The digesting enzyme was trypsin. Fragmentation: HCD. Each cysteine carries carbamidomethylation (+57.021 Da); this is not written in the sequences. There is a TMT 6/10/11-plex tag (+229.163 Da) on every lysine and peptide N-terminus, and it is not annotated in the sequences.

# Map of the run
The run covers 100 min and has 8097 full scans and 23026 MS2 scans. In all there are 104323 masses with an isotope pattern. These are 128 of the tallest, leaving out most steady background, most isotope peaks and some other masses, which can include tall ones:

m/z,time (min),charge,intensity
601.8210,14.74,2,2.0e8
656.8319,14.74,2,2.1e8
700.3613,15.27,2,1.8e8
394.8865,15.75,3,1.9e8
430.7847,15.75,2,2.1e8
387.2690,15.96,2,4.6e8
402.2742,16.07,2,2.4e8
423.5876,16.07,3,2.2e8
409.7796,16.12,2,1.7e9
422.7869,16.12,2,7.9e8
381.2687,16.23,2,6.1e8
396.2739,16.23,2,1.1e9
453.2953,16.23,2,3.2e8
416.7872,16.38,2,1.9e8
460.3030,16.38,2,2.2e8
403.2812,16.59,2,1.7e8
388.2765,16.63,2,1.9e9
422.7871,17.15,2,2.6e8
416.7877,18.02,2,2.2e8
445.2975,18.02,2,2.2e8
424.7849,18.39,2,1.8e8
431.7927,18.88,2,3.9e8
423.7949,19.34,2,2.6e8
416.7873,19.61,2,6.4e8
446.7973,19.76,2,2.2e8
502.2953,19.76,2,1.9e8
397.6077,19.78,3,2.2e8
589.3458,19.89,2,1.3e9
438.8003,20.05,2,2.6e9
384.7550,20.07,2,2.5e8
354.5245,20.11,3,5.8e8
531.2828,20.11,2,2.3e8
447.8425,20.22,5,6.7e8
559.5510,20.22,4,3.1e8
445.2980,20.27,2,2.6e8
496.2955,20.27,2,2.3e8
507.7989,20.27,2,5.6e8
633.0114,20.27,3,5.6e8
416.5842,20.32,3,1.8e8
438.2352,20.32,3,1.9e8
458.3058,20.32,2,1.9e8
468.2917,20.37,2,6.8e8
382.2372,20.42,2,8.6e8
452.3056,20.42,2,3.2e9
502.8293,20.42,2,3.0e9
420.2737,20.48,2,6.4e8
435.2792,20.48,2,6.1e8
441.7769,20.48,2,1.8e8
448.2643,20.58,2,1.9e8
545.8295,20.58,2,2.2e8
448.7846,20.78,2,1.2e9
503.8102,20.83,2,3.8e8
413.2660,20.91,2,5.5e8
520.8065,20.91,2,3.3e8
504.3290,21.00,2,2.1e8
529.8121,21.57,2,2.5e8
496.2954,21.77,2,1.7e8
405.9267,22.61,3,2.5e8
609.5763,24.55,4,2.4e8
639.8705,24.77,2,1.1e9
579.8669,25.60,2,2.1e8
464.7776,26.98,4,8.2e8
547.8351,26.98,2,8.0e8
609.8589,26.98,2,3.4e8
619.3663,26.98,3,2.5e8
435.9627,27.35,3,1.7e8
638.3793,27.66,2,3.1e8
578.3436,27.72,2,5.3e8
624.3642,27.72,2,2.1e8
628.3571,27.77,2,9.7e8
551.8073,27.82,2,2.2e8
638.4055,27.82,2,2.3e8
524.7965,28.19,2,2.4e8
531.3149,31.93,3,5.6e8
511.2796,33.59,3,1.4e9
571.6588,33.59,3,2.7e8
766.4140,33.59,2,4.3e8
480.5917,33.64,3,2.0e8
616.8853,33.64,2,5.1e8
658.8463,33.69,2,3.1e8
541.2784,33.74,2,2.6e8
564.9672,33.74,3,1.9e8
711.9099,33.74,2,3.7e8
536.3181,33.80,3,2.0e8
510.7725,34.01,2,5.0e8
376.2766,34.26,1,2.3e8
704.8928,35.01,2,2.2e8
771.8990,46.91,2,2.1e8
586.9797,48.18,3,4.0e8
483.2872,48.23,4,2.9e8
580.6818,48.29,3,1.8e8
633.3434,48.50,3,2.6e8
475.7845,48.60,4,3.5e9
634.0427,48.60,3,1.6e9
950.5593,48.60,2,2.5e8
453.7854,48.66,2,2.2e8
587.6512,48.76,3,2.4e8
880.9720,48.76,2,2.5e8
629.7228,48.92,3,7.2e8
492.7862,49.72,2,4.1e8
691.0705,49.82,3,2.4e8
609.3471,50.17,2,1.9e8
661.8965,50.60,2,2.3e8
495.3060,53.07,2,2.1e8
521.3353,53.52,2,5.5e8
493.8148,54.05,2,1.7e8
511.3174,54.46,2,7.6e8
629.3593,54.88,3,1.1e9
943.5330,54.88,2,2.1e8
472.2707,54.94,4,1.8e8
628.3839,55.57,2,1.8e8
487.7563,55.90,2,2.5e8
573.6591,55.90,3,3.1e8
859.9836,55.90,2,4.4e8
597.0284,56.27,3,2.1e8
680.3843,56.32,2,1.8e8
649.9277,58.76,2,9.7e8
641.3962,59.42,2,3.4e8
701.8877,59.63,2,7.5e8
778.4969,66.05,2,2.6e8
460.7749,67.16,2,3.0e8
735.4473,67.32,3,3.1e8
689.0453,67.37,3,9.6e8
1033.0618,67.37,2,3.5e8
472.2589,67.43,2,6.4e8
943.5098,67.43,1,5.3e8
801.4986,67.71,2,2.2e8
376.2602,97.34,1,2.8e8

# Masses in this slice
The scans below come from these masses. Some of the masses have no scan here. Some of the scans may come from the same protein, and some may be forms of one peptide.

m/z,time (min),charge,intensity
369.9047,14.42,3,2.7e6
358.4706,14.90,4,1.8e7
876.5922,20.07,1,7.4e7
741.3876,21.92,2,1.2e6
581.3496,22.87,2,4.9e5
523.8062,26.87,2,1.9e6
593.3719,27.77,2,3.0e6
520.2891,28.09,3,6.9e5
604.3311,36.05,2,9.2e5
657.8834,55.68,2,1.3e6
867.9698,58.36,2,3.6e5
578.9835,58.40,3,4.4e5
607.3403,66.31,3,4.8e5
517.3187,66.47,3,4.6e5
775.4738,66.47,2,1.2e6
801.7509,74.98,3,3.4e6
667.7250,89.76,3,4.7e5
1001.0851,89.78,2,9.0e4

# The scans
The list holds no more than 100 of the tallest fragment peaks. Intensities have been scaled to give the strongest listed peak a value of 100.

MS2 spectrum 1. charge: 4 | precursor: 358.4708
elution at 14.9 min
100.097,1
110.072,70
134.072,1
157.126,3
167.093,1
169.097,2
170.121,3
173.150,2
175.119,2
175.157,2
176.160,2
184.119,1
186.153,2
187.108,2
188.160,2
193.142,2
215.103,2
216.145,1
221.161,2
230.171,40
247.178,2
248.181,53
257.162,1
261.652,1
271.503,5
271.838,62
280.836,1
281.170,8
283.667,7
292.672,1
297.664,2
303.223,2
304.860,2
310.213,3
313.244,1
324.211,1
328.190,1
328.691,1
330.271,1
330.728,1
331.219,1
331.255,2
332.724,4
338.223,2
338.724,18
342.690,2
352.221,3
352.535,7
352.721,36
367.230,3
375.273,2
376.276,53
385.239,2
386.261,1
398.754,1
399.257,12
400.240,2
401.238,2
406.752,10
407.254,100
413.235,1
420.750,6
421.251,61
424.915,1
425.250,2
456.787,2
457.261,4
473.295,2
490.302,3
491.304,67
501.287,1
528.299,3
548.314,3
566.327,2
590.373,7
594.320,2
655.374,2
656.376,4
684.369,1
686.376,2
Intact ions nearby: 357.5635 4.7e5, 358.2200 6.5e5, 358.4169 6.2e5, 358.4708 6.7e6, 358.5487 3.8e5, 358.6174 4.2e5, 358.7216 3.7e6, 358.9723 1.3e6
Assigned peaks:
- 230.171: intact tag
- 376.276: y1
- 473.295: y6++
- 491.304: y2
- 590.373: y3
Candidates:
1) QQLELVDK [30%]

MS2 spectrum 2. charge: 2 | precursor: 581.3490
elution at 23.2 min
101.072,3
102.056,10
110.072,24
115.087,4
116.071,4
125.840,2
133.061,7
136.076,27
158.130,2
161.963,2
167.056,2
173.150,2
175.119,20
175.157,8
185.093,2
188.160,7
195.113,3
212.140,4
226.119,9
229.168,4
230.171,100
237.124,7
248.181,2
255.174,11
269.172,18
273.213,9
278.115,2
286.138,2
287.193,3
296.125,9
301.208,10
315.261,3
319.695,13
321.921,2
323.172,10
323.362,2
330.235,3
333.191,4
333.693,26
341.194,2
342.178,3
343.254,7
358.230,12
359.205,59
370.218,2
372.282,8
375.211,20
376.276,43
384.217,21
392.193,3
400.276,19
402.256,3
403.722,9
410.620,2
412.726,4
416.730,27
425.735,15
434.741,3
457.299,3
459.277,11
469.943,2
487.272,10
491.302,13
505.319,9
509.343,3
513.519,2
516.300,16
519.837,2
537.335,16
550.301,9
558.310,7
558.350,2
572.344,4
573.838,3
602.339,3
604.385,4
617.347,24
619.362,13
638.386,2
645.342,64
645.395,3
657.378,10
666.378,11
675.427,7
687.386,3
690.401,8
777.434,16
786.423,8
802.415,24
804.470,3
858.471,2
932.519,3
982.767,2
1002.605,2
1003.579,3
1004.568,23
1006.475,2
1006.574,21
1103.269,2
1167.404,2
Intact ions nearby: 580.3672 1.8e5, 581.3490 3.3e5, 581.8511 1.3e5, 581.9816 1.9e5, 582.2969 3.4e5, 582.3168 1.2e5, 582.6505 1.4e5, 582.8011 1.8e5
Assigned peaks:
- 102.056: E immonium
- 230.171: intact tag
- 273.213: a1
- 301.208: b1
- 330.235: a2
- 358.230: b2
- 376.276: y1
- 459.277: a3
- 487.272: b3
- 505.319: y2
- 558.310: b4
- 572.344: prec-H2O++
- 604.385: y3
- 657.378: b5
- 675.427: y4
- 786.423: b6
- 804.470: y5
Candidates:
1) AGEAVEK [90%]

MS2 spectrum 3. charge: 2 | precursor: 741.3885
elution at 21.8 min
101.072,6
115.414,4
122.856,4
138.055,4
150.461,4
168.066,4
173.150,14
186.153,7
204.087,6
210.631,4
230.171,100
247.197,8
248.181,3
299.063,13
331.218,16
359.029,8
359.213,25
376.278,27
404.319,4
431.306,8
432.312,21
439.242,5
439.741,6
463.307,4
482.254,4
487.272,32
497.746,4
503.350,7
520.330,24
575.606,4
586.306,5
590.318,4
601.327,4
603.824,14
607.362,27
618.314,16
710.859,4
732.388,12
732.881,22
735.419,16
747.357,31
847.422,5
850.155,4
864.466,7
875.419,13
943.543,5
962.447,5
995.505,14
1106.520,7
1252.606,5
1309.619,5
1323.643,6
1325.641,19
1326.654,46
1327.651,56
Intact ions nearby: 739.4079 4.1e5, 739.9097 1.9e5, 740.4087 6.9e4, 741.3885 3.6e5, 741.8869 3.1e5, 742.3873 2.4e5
Assigned peaks:
- 101.072: Q immonium
- 230.171: intact tag
- 331.218: a1
- 359.213: b1
- 376.278: y1
- 463.307: y2
- 487.272: b2
- 520.330: y3
- 590.318: a3
- 607.362: y4
- 618.314: b3
- 732.388: prec-H2O++
- 732.881: prec-NH3++
- 735.419: y5
- 747.357: b4
- 847.422: a5
- 864.466: y6
- 875.419: b5
- 962.447: b6
- 995.505: y7
Candidates:
1) EQMEQSGSK [99%]

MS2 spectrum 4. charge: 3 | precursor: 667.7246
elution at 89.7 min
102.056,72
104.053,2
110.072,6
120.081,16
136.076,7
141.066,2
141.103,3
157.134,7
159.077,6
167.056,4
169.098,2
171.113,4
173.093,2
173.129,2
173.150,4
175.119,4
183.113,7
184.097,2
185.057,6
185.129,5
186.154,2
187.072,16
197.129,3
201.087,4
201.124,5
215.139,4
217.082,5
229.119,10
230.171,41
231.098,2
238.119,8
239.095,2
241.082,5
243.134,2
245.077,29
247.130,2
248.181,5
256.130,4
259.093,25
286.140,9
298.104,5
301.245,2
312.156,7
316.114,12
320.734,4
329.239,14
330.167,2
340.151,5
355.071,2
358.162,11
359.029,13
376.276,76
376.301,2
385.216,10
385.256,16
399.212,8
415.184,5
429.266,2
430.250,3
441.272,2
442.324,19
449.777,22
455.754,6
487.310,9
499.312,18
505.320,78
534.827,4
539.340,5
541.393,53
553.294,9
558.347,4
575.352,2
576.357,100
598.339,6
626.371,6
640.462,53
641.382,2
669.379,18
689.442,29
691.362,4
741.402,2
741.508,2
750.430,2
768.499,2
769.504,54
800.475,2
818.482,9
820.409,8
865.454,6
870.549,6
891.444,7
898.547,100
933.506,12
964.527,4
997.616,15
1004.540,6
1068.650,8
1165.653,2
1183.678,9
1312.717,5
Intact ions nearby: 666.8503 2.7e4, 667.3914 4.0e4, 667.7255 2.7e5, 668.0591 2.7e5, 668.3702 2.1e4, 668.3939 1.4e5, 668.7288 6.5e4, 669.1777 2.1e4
Assigned peaks:
- 102.056: E immonium
- 157.134: internal LA-CO
- 159.077: internal AD-CO
- 171.113: internal VA
- 173.093: internal AE-CO
- 185.129: internal LA
- 187.072: internal AD
- 201.087: internal AE
- 201.124: internal VE-CO
- 215.139: internal EL-CO
- 217.082: internal DE-CO
- 229.119: internal VE
- 230.171: intact tag
- 231.098: internal EE-CO
- 241.082: internal EE-H2O
- 243.134: internal EL
- 245.077: internal DE
- 259.093: internal EE
- 286.140: internal VAD
- 298.104: internal ADE-H2O
- 301.245: a1
- 316.114: internal ADE
- 329.239: b1
- 340.151: internal VEE-H2O
- 358.162: internal VEE
- 376.276: y1
- 415.184: internal EVAD
- 441.272: internal LVVE
- 442.324: b2
- 487.310: y2-H2O
- 505.320: y2
- 541.393: b3
- 558.347: y3-H2O
- 576.357: y3
- 640.462: b4
- 689.442: y4
- 741.508: a5
- 769.504: b5
- 800.475: y5-H2O
- 818.482: y5
- 870.549: a6
- 898.547: b6
- 933.506: y6
- 997.616: b7
- 1004.540: y7
- 1068.650: b8
- 1183.678: b9
- 1312.717: b10
Candidates:
1) VLVVEEVADELAEK [99%]

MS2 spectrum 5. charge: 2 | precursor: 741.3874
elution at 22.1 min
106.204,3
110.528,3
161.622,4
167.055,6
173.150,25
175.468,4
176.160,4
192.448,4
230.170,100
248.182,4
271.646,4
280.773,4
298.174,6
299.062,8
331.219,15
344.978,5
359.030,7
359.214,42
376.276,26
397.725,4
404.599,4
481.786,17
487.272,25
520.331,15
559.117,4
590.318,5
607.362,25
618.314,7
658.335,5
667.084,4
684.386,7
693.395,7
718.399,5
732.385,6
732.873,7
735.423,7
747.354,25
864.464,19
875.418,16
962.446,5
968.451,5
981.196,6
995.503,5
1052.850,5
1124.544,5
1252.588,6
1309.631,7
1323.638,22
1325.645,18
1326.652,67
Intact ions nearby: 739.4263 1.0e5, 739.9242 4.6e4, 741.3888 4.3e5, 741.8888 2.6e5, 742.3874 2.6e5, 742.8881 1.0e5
The same precursor as scan 3 and at about the same time. Shared peaks include that scan's b5, b6, y1, y3, y4, y5, y6 and y7.
Assigned peaks:
- 230.170: intact tag
- 331.219: a1
- 359.214: b1
- 376.276: y1
- 487.272: b2
- 520.331: y3
- 590.318: a3
- 607.362: y4
- 618.314: b3
- 718.399: y5-NH3
- 732.385: prec-H2O++
- 732.873: prec-NH3++
- 735.423: y5
- 747.354: b4
- 864.464: y6
- 875.418: b5
- 962.446: b6
- 995.503: y7
Candidates:
1) EQMEQSGSK [99%]

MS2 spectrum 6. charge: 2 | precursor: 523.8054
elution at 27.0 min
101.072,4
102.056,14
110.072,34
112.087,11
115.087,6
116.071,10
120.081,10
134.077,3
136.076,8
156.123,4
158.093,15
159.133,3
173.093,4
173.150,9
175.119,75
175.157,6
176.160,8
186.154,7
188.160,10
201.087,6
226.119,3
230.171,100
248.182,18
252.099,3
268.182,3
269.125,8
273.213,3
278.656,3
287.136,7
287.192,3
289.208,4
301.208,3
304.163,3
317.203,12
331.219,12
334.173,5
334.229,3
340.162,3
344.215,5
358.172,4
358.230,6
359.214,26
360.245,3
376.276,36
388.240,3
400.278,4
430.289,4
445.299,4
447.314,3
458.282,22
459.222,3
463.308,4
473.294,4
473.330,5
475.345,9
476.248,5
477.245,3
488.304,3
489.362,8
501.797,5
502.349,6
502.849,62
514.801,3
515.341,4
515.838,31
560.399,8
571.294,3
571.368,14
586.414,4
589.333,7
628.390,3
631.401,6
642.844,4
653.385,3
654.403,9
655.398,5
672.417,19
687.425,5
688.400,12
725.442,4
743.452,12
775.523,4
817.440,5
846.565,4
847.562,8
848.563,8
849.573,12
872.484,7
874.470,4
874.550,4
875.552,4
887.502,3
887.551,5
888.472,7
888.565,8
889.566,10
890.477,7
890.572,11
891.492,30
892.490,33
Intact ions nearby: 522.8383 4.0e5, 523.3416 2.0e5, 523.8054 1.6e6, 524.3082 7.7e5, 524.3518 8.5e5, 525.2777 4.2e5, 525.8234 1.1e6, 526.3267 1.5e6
Assigned peaks:
- 102.056: E immonium
- 112.087: R-NH3 immonium
- 158.093: y1-NH3
- 175.119: y1
- 230.171: intact tag
- 287.136: y2-NH3
- 304.163: y2
- 331.219: a1
- 358.172: y3-NH3
- 359.214: b1
- 430.289: a2
- 458.282: b2
- 459.222: y4-NH3
- 476.248: y4
- 514.801: prec-H2O++
- 571.368: b3
- 589.333: y5
- 654.403: b4-H2O
- 672.417: b4
- 688.400: y6
- 725.442: b5-H2O
- 743.452: b5
Candidates:
1) EVITAER [99%]

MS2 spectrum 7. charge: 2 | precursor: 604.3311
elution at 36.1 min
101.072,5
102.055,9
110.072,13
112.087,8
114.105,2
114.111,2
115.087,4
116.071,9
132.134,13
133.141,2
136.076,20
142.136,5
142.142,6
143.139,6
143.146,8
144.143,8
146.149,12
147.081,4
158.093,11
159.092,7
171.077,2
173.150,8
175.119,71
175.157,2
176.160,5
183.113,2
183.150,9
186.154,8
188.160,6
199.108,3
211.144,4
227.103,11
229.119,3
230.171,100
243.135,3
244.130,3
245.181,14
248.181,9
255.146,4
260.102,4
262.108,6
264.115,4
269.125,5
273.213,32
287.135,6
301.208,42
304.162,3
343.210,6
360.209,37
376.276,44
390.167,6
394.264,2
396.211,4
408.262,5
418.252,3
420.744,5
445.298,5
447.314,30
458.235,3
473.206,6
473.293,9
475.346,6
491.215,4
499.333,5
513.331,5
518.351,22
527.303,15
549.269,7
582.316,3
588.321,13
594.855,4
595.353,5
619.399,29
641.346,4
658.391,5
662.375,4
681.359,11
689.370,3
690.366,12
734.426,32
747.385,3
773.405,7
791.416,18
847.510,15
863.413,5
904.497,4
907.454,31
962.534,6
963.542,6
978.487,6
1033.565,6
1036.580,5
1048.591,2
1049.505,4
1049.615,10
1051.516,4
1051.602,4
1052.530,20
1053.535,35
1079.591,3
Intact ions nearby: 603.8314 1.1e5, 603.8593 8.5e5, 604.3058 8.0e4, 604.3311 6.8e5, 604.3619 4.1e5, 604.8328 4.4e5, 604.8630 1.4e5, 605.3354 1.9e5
Assigned peaks:
- 102.055: E immonium
- 112.087: R-NH3 immonium
- 136.076: Y immonium
- 158.093: y1-NH3
- 175.119: y1
- 230.171: intact tag
- 273.213: a1
- 287.135: y2-NH3
- 301.208: b1
- 304.162: y2
- 390.167: internal PEY
- 491.215: internal PEYT
- 527.303: b3
- 662.375: a4
- 681.359: y5
- 690.366: b4
- 773.405: b5-H2O
- 791.416: b5
- 904.497: b6
- 907.454: y7
Candidates:
1) APEYTIER [99%]

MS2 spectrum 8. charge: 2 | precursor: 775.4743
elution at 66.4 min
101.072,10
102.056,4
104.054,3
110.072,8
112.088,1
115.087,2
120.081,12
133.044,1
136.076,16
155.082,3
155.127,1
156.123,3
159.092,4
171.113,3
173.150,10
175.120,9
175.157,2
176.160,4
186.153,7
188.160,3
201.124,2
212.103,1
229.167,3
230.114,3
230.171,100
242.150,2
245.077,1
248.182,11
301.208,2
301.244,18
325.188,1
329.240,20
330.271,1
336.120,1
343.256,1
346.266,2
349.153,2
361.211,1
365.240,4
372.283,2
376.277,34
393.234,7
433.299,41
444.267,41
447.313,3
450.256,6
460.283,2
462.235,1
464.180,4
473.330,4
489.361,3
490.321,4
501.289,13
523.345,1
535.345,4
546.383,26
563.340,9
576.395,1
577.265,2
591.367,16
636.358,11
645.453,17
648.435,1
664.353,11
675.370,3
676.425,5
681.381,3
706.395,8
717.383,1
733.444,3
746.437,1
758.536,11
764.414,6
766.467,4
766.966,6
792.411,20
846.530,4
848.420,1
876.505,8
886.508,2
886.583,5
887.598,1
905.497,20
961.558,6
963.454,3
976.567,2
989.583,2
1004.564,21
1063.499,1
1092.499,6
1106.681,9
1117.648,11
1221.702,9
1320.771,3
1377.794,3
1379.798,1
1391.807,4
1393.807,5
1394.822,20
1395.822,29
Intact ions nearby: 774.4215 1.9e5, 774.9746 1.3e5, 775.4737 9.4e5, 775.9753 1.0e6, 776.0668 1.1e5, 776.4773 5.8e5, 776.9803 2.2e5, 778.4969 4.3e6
Assigned peaks:
- 101.072: Q immonium
- 136.076: Y immonium
- 171.113: internal IG
- 230.171: intact tag
- 242.150: internal QL
- 301.244: a1
- 329.240: b1
- 336.120: internal DGY
- 349.153: internal GYQ
- 376.277: y1
- 433.299: y2
- 444.267: b2
- 462.235: internal GYQL
- 464.180: internal DGYQ
- 501.289: b3
- 546.383: y3
- 636.358: a4
- 645.453: y4
- 664.353: b4
- 758.536: y5
- 764.414: a5
- 766.467: prec-H2O++
- 766.966: prec-NH3++
- 792.411: b5
- 905.497: b6
- 976.567: a7
- 1004.564: b7
- 1106.681: y8
- 1117.648: b8
- 1221.702: y9
Candidates:
1) VDGYQLVIGK [99%]

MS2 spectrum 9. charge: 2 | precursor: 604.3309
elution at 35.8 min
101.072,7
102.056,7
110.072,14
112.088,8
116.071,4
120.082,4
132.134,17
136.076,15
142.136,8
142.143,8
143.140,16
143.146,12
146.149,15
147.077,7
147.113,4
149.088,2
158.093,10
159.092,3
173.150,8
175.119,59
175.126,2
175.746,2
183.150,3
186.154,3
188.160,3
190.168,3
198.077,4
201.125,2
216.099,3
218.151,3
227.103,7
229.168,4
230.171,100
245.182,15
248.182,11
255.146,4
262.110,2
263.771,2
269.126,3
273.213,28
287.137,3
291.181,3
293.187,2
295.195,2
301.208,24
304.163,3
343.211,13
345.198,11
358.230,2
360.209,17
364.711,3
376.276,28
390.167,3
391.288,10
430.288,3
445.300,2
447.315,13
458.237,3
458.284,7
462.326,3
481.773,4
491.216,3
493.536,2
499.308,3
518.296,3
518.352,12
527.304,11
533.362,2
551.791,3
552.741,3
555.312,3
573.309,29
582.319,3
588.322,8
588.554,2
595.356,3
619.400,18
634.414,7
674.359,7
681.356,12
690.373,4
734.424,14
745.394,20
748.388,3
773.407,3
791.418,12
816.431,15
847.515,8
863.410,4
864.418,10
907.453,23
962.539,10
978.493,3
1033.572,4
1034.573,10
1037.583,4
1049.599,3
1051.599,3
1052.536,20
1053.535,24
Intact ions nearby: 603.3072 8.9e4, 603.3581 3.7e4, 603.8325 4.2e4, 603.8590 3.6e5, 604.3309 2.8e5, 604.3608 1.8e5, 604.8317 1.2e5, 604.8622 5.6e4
The same precursor as scan 7 and at about the same time. The peaks in common include that scan's b1, b3, b4, b5, y1, y2, y5 and y7.
Assigned peaks:
- 102.056: E immonium
- 112.088: R-NH3 immonium
- 136.076: Y immonium
- 158.093: y1-NH3
- 175.119: y1
- 230.171: intact tag
- 273.213: a1
- 287.137: y2-NH3
- 301.208: b1
- 304.163: y2
- 390.167: internal PEY
- 491.216: internal PEYT
- 499.308: a3
- 518.296: y4
- 527.304: b3
- 681.356: y5
- 690.373: b4
- 773.407: b5-H2O
- 791.418: b5
- 907.453: y7
Candidates:
1) APEYTIER [95%]

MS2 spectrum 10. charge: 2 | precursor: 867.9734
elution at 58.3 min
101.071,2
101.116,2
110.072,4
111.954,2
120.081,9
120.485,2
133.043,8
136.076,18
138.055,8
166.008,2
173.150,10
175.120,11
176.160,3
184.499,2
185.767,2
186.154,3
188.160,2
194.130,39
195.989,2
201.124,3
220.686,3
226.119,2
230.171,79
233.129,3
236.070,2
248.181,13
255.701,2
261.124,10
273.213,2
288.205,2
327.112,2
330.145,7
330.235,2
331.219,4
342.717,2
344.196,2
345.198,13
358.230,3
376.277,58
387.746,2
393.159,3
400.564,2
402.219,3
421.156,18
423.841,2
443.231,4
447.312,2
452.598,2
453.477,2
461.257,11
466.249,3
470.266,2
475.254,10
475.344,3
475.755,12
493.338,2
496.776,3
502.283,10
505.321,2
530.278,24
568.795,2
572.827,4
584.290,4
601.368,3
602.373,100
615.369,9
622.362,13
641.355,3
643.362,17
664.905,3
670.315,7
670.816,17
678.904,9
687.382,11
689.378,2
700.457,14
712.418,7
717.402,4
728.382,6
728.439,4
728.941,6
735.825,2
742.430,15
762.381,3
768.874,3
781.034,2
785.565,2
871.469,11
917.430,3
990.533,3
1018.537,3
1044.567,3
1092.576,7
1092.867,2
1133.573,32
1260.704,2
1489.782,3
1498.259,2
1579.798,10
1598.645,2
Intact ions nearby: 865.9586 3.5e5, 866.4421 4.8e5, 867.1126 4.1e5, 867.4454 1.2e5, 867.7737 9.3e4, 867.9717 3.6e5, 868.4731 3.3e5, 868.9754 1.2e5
Assigned peaks:
- 101.071: Q immonium
- 120.081: F immonium
- 230.171: intact tag
- 345.198: b1
- 376.277: y1
- 402.219: b2
- 502.283: a3
- 505.321: y2
- 530.278: b3
- 602.373: y3
- 615.369: a4
- 643.362: b4
- 717.402: y4
- 742.430: b5
- 871.469: b6
- 1018.537: b7
- 1092.576: y7
- 1133.573: b8
Candidates:
1) DGQIVEFDPEK [99%]

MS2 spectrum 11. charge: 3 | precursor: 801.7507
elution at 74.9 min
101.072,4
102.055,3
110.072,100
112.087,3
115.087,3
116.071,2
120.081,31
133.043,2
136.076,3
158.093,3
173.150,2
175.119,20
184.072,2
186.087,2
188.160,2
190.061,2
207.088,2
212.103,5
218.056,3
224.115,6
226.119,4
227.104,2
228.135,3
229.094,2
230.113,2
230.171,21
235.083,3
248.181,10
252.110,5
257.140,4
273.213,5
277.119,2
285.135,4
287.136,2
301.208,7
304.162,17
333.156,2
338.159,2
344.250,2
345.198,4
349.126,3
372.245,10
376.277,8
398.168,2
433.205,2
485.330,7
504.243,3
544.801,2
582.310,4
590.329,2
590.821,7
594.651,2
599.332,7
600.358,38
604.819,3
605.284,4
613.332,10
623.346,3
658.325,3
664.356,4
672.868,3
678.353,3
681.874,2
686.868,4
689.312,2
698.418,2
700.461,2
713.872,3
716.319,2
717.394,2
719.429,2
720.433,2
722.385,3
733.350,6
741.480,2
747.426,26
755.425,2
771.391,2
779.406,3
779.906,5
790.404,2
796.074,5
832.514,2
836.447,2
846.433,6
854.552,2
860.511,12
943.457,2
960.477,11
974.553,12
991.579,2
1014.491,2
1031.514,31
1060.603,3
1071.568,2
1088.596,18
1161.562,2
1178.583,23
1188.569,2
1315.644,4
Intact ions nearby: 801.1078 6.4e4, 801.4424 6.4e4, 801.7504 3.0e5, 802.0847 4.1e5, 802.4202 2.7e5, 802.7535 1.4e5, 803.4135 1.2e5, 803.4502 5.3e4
Assigned peaks:
- 101.072: Q immonium
- 102.055: E immonium
- 110.072: H immonium
- 112.087: R-NH3 immonium
- 120.081: F immonium
- 158.093: y1-NH3
- 175.119: y1
- 186.087: internal AN
- 212.103: internal QT-H2O
- 224.115: internal NH-CO
- 228.135: internal LN
- 229.094: internal NN
- 230.113: internal QT
- 230.171: intact tag
- 252.110: internal NH
- 257.140: internal HF-CO
- 273.213: a1
- 285.135: internal HF
- 287.136: y2-NH3
- 301.208: b1
- 304.162: y2
- 333.156: internal FAN
- 344.250: a2
- 372.245: b2
- 433.205: y3
- 485.330: b3
- 504.243: y4
- 600.358: b4
- 604.819: b9-NH3++
- 613.332: b9++
- 658.325: y11++
- 678.353: b10-NH3++
- 686.868: b10++
- 713.872: b11-NH3++
- 716.319: y6-NH3
- 719.429: a5
- 722.385: b11++
- 733.350: y6
- 747.426: b5
- 779.406: b12++
- 779.906: b12++ isotope
- 796.074: prec-NH3+++
- 832.514: a6
- 846.433: y7
- 860.511: b6
- 943.457: y8-NH3
- 960.477: y8
- 974.553: b7
- 1014.491: y9-NH3
- 1031.514: y9
- 1060.603: a8
- 1071.568: b8-NH3
- 1088.596: b8
- 1161.562: y10-NH3
- 1178.583: y10
- 1315.644: y11
Candidates:
1) AAIDFLNNHFANLQTAEER [99%]

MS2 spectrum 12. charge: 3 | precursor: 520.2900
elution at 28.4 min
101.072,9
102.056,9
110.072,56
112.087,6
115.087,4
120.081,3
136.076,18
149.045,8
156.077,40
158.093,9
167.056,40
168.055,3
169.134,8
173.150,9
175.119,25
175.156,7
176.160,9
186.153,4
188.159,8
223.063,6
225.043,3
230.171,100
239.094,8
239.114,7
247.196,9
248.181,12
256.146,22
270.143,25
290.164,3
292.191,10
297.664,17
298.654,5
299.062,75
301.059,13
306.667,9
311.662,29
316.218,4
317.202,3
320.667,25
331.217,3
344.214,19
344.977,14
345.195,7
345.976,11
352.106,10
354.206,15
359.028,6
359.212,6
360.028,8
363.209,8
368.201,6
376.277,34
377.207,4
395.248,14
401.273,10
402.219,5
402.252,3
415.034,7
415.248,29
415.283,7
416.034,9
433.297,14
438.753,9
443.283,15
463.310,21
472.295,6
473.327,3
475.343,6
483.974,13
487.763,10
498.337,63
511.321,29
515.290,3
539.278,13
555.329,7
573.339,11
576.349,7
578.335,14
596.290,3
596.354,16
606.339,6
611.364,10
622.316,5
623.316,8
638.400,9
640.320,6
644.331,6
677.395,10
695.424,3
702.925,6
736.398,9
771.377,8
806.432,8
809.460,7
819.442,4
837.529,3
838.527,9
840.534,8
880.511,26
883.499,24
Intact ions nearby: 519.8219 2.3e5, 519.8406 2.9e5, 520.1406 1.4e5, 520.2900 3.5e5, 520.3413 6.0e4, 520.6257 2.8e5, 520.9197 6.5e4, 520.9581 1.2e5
Assigned peaks:
- 102.056: E immonium
- 110.072: H immonium
- 230.171: intact tag
- 270.143: b3++
- 311.662: b4-H2O++
- 317.202: a1
- 320.667: b4++
- 345.195: b1
- 368.201: b5-H2O++
- 376.277: y1
- 377.207: b5++
- 402.219: b2
- 463.310: y2
- 539.278: b3
- 578.335: y3
- 622.316: b4-H2O
- 640.320: b4
- 677.395: y4
- 806.432: y5
Candidates:
1) DGHTIEVDSK [99%]

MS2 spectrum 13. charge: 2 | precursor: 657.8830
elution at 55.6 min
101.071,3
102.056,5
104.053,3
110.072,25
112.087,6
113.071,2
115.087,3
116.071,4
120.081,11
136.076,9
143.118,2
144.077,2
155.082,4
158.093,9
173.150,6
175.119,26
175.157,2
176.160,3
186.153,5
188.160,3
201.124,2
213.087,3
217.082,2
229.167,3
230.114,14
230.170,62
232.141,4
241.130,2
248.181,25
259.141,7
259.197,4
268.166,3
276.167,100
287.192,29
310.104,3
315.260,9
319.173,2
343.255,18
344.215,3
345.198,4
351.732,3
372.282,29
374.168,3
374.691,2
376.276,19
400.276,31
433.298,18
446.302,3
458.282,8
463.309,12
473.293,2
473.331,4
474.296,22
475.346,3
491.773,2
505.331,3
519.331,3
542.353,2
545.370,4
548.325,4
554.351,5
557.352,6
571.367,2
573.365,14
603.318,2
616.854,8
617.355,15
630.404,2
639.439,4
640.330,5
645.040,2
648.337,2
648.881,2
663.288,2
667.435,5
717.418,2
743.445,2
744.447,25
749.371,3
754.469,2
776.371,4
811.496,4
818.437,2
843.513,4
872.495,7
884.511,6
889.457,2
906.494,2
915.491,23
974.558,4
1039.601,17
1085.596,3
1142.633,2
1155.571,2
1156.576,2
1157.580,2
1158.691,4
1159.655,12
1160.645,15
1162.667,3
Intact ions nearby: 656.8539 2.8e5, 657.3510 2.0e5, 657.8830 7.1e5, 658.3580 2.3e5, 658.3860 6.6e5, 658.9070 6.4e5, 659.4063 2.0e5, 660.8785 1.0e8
Assigned peaks:
- 112.087: R-NH3 immonium
- 158.093: y1-NH3
- 175.119: y1
- 230.170: intact tag
- 259.141: y2-NH3
- 259.197: a1
- 268.166: internal IPG
- 276.167: y2
- 287.192: b1
- 372.282: a2
- 374.168: y3-NH3
- 400.276: b2
- 554.351: b4
- 639.439: a5
- 648.337: y6
- 648.881: prec-H2O++
- 667.435: b5
- 754.469: b6
- 811.496: b7
- 818.437: y8
- 915.491: y9
- 1039.601: b9
Candidates:
1) GIPGISGIDTR [99%]

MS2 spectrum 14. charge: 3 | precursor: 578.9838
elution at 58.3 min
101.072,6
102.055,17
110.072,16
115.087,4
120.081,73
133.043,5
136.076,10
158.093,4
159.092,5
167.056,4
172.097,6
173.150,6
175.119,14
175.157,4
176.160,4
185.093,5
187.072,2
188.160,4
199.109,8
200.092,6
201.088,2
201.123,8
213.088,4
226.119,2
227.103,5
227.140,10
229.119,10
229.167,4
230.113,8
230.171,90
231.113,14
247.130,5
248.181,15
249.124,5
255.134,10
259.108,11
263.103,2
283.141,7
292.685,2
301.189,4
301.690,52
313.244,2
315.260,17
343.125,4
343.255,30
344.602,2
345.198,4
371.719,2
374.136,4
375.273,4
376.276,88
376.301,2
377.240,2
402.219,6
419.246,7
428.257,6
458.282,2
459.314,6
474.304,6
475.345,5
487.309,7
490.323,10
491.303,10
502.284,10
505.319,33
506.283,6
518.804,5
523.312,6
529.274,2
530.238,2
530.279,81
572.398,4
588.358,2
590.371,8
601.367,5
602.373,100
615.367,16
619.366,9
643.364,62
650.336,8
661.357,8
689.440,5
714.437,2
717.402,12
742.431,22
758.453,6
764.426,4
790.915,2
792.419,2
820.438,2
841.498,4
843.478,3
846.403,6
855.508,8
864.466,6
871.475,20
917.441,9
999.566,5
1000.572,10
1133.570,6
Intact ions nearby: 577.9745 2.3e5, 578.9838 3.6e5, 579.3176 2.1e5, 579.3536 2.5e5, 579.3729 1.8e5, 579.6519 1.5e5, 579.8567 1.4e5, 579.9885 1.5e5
The same neutral mass as scan 10, in a different charge state and at about the same time. The peaks in common include that scan's b4, b5, b6, b8, y1, y2, y3 and y4.
Assigned peaks:
- 101.072: Q immonium
- 102.055: E immonium
- 120.081: F immonium
- 185.093: internal DP-CO
- 199.109: internal PE-CO
- 201.123: internal VE-CO
- 213.088: internal DP
- 227.103: internal PE
- 229.119: internal VE
- 230.171: intact tag
- 263.103: internal FD
- 292.685: y3-H2O++
- 301.690: y3++
- 345.198: b1
- 376.276: y1
- 402.219: b2
- 487.309: y2-H2O
- 502.284: a3
- 505.319: y2
- 530.279: b3
- 602.373: y3
- 615.367: a4
- 643.364: b4
- 714.437: a5
- 717.402: y4
- 742.431: b5
- 843.478: a6
- 864.466: y5
- 871.475: b6
- 1133.570: b8
Candidates:
1) DGQIVEFDPEK [99%]

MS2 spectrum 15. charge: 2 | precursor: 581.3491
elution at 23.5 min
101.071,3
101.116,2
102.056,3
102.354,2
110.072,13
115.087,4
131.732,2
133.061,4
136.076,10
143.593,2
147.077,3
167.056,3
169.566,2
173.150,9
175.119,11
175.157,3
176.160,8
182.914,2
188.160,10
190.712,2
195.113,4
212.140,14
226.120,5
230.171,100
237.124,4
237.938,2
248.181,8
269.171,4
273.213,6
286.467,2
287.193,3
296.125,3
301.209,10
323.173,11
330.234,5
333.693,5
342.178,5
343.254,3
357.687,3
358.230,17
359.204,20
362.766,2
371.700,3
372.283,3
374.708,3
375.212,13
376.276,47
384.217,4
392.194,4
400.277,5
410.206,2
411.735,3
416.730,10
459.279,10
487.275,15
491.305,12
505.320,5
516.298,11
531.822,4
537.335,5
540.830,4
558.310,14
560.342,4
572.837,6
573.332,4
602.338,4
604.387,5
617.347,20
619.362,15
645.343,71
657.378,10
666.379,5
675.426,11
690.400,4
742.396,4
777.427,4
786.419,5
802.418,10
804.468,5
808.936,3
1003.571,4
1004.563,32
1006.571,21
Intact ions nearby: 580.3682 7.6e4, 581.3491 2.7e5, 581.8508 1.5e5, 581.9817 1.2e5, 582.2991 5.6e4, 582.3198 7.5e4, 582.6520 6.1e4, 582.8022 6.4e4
Same precursor as scan 2 and at about the same time. Recurring here: scan 2's b4, b5, b6, y1, y2, y3, y4 and y5.
Assigned peaks:
- 102.056: E immonium
- 230.171: intact tag
- 273.213: a1
- 301.209: b1
- 330.234: a2
- 358.230: b2
- 376.276: y1
- 459.279: a3
- 487.275: b3
- 505.320: y2
- 558.310: b4
- 572.837: prec-NH3++
- 604.387: y3
- 657.378: b5
- 675.426: y4
- 786.419: b6
- 804.468: y5
Candidates:
1) AGEAVEK [99%]
Probably mixed in: ATGGEPPQSAQDK [z=3] - y2 491.305, b4 516.298, y3 619.362, b5 645.343, y4 690.400, b6 742.396, y5 777.427

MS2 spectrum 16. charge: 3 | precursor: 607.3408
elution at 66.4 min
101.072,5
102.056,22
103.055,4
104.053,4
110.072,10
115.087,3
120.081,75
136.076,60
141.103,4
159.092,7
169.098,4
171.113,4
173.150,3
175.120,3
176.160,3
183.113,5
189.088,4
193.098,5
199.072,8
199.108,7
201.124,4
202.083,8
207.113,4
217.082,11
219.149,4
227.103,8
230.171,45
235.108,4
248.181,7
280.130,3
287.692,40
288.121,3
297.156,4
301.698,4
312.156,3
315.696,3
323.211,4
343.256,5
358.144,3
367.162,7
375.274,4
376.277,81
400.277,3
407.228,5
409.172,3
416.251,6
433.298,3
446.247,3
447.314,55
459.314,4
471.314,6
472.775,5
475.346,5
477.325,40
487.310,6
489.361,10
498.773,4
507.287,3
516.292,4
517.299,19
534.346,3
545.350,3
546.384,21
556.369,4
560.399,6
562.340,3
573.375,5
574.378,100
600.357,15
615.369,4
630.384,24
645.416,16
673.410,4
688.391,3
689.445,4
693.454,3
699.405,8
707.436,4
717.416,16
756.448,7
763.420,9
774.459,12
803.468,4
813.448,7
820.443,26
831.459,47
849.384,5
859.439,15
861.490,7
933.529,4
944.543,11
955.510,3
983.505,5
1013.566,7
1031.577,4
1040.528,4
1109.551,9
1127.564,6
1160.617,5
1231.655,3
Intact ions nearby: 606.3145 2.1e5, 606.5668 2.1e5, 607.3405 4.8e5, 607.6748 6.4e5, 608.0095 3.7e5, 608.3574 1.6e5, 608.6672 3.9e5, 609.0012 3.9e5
Assigned peaks:
- 101.072: Q immonium
- 102.056: E immonium
- 120.081: F immonium
- 136.076: Y immonium
- 230.171: intact tag
- 343.256: b1
- 376.277: y1
- 447.314: y2
- 471.314: b2
- 546.384: y3
- 600.357: b3
- 693.454: y4
- 763.420: b4
- 820.443: b5
- 955.510: a6
- 983.505: b6
- 1040.528: b7
- 1109.551: b8-H2O
- 1127.564: b8
Candidates:
1) LQEYGYGSFVAK [99%]
Probably mixed in: TTLQTLPEMVTK [z=3] - y2 477.325, b3 545.350, b4 673.410, y4 707.436, b5 774.459, y6 933.529

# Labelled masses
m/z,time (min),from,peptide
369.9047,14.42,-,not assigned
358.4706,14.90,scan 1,QQLELVDK (only a guess)
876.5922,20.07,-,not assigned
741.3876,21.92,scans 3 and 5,EQMEQSGSK
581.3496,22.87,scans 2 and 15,AGEAVEK
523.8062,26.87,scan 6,EVITAER
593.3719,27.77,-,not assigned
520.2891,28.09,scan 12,DGHTIEVDSK
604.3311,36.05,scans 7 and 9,APEYTIER
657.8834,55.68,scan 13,GIPGISGIDTR
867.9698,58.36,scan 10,DGQIVEFDPEK
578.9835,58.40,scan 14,DGQIVEFDPEK
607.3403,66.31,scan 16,LQEYGYGSFVAK
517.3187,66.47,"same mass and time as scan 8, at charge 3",VDGYQLVIGK
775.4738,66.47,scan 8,VDGYQLVIGK
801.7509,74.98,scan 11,AAIDFLNNHFANLQTAEER
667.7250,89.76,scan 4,VLVVEEVADELAEK
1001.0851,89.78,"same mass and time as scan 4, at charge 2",VLVVEEVADELAEK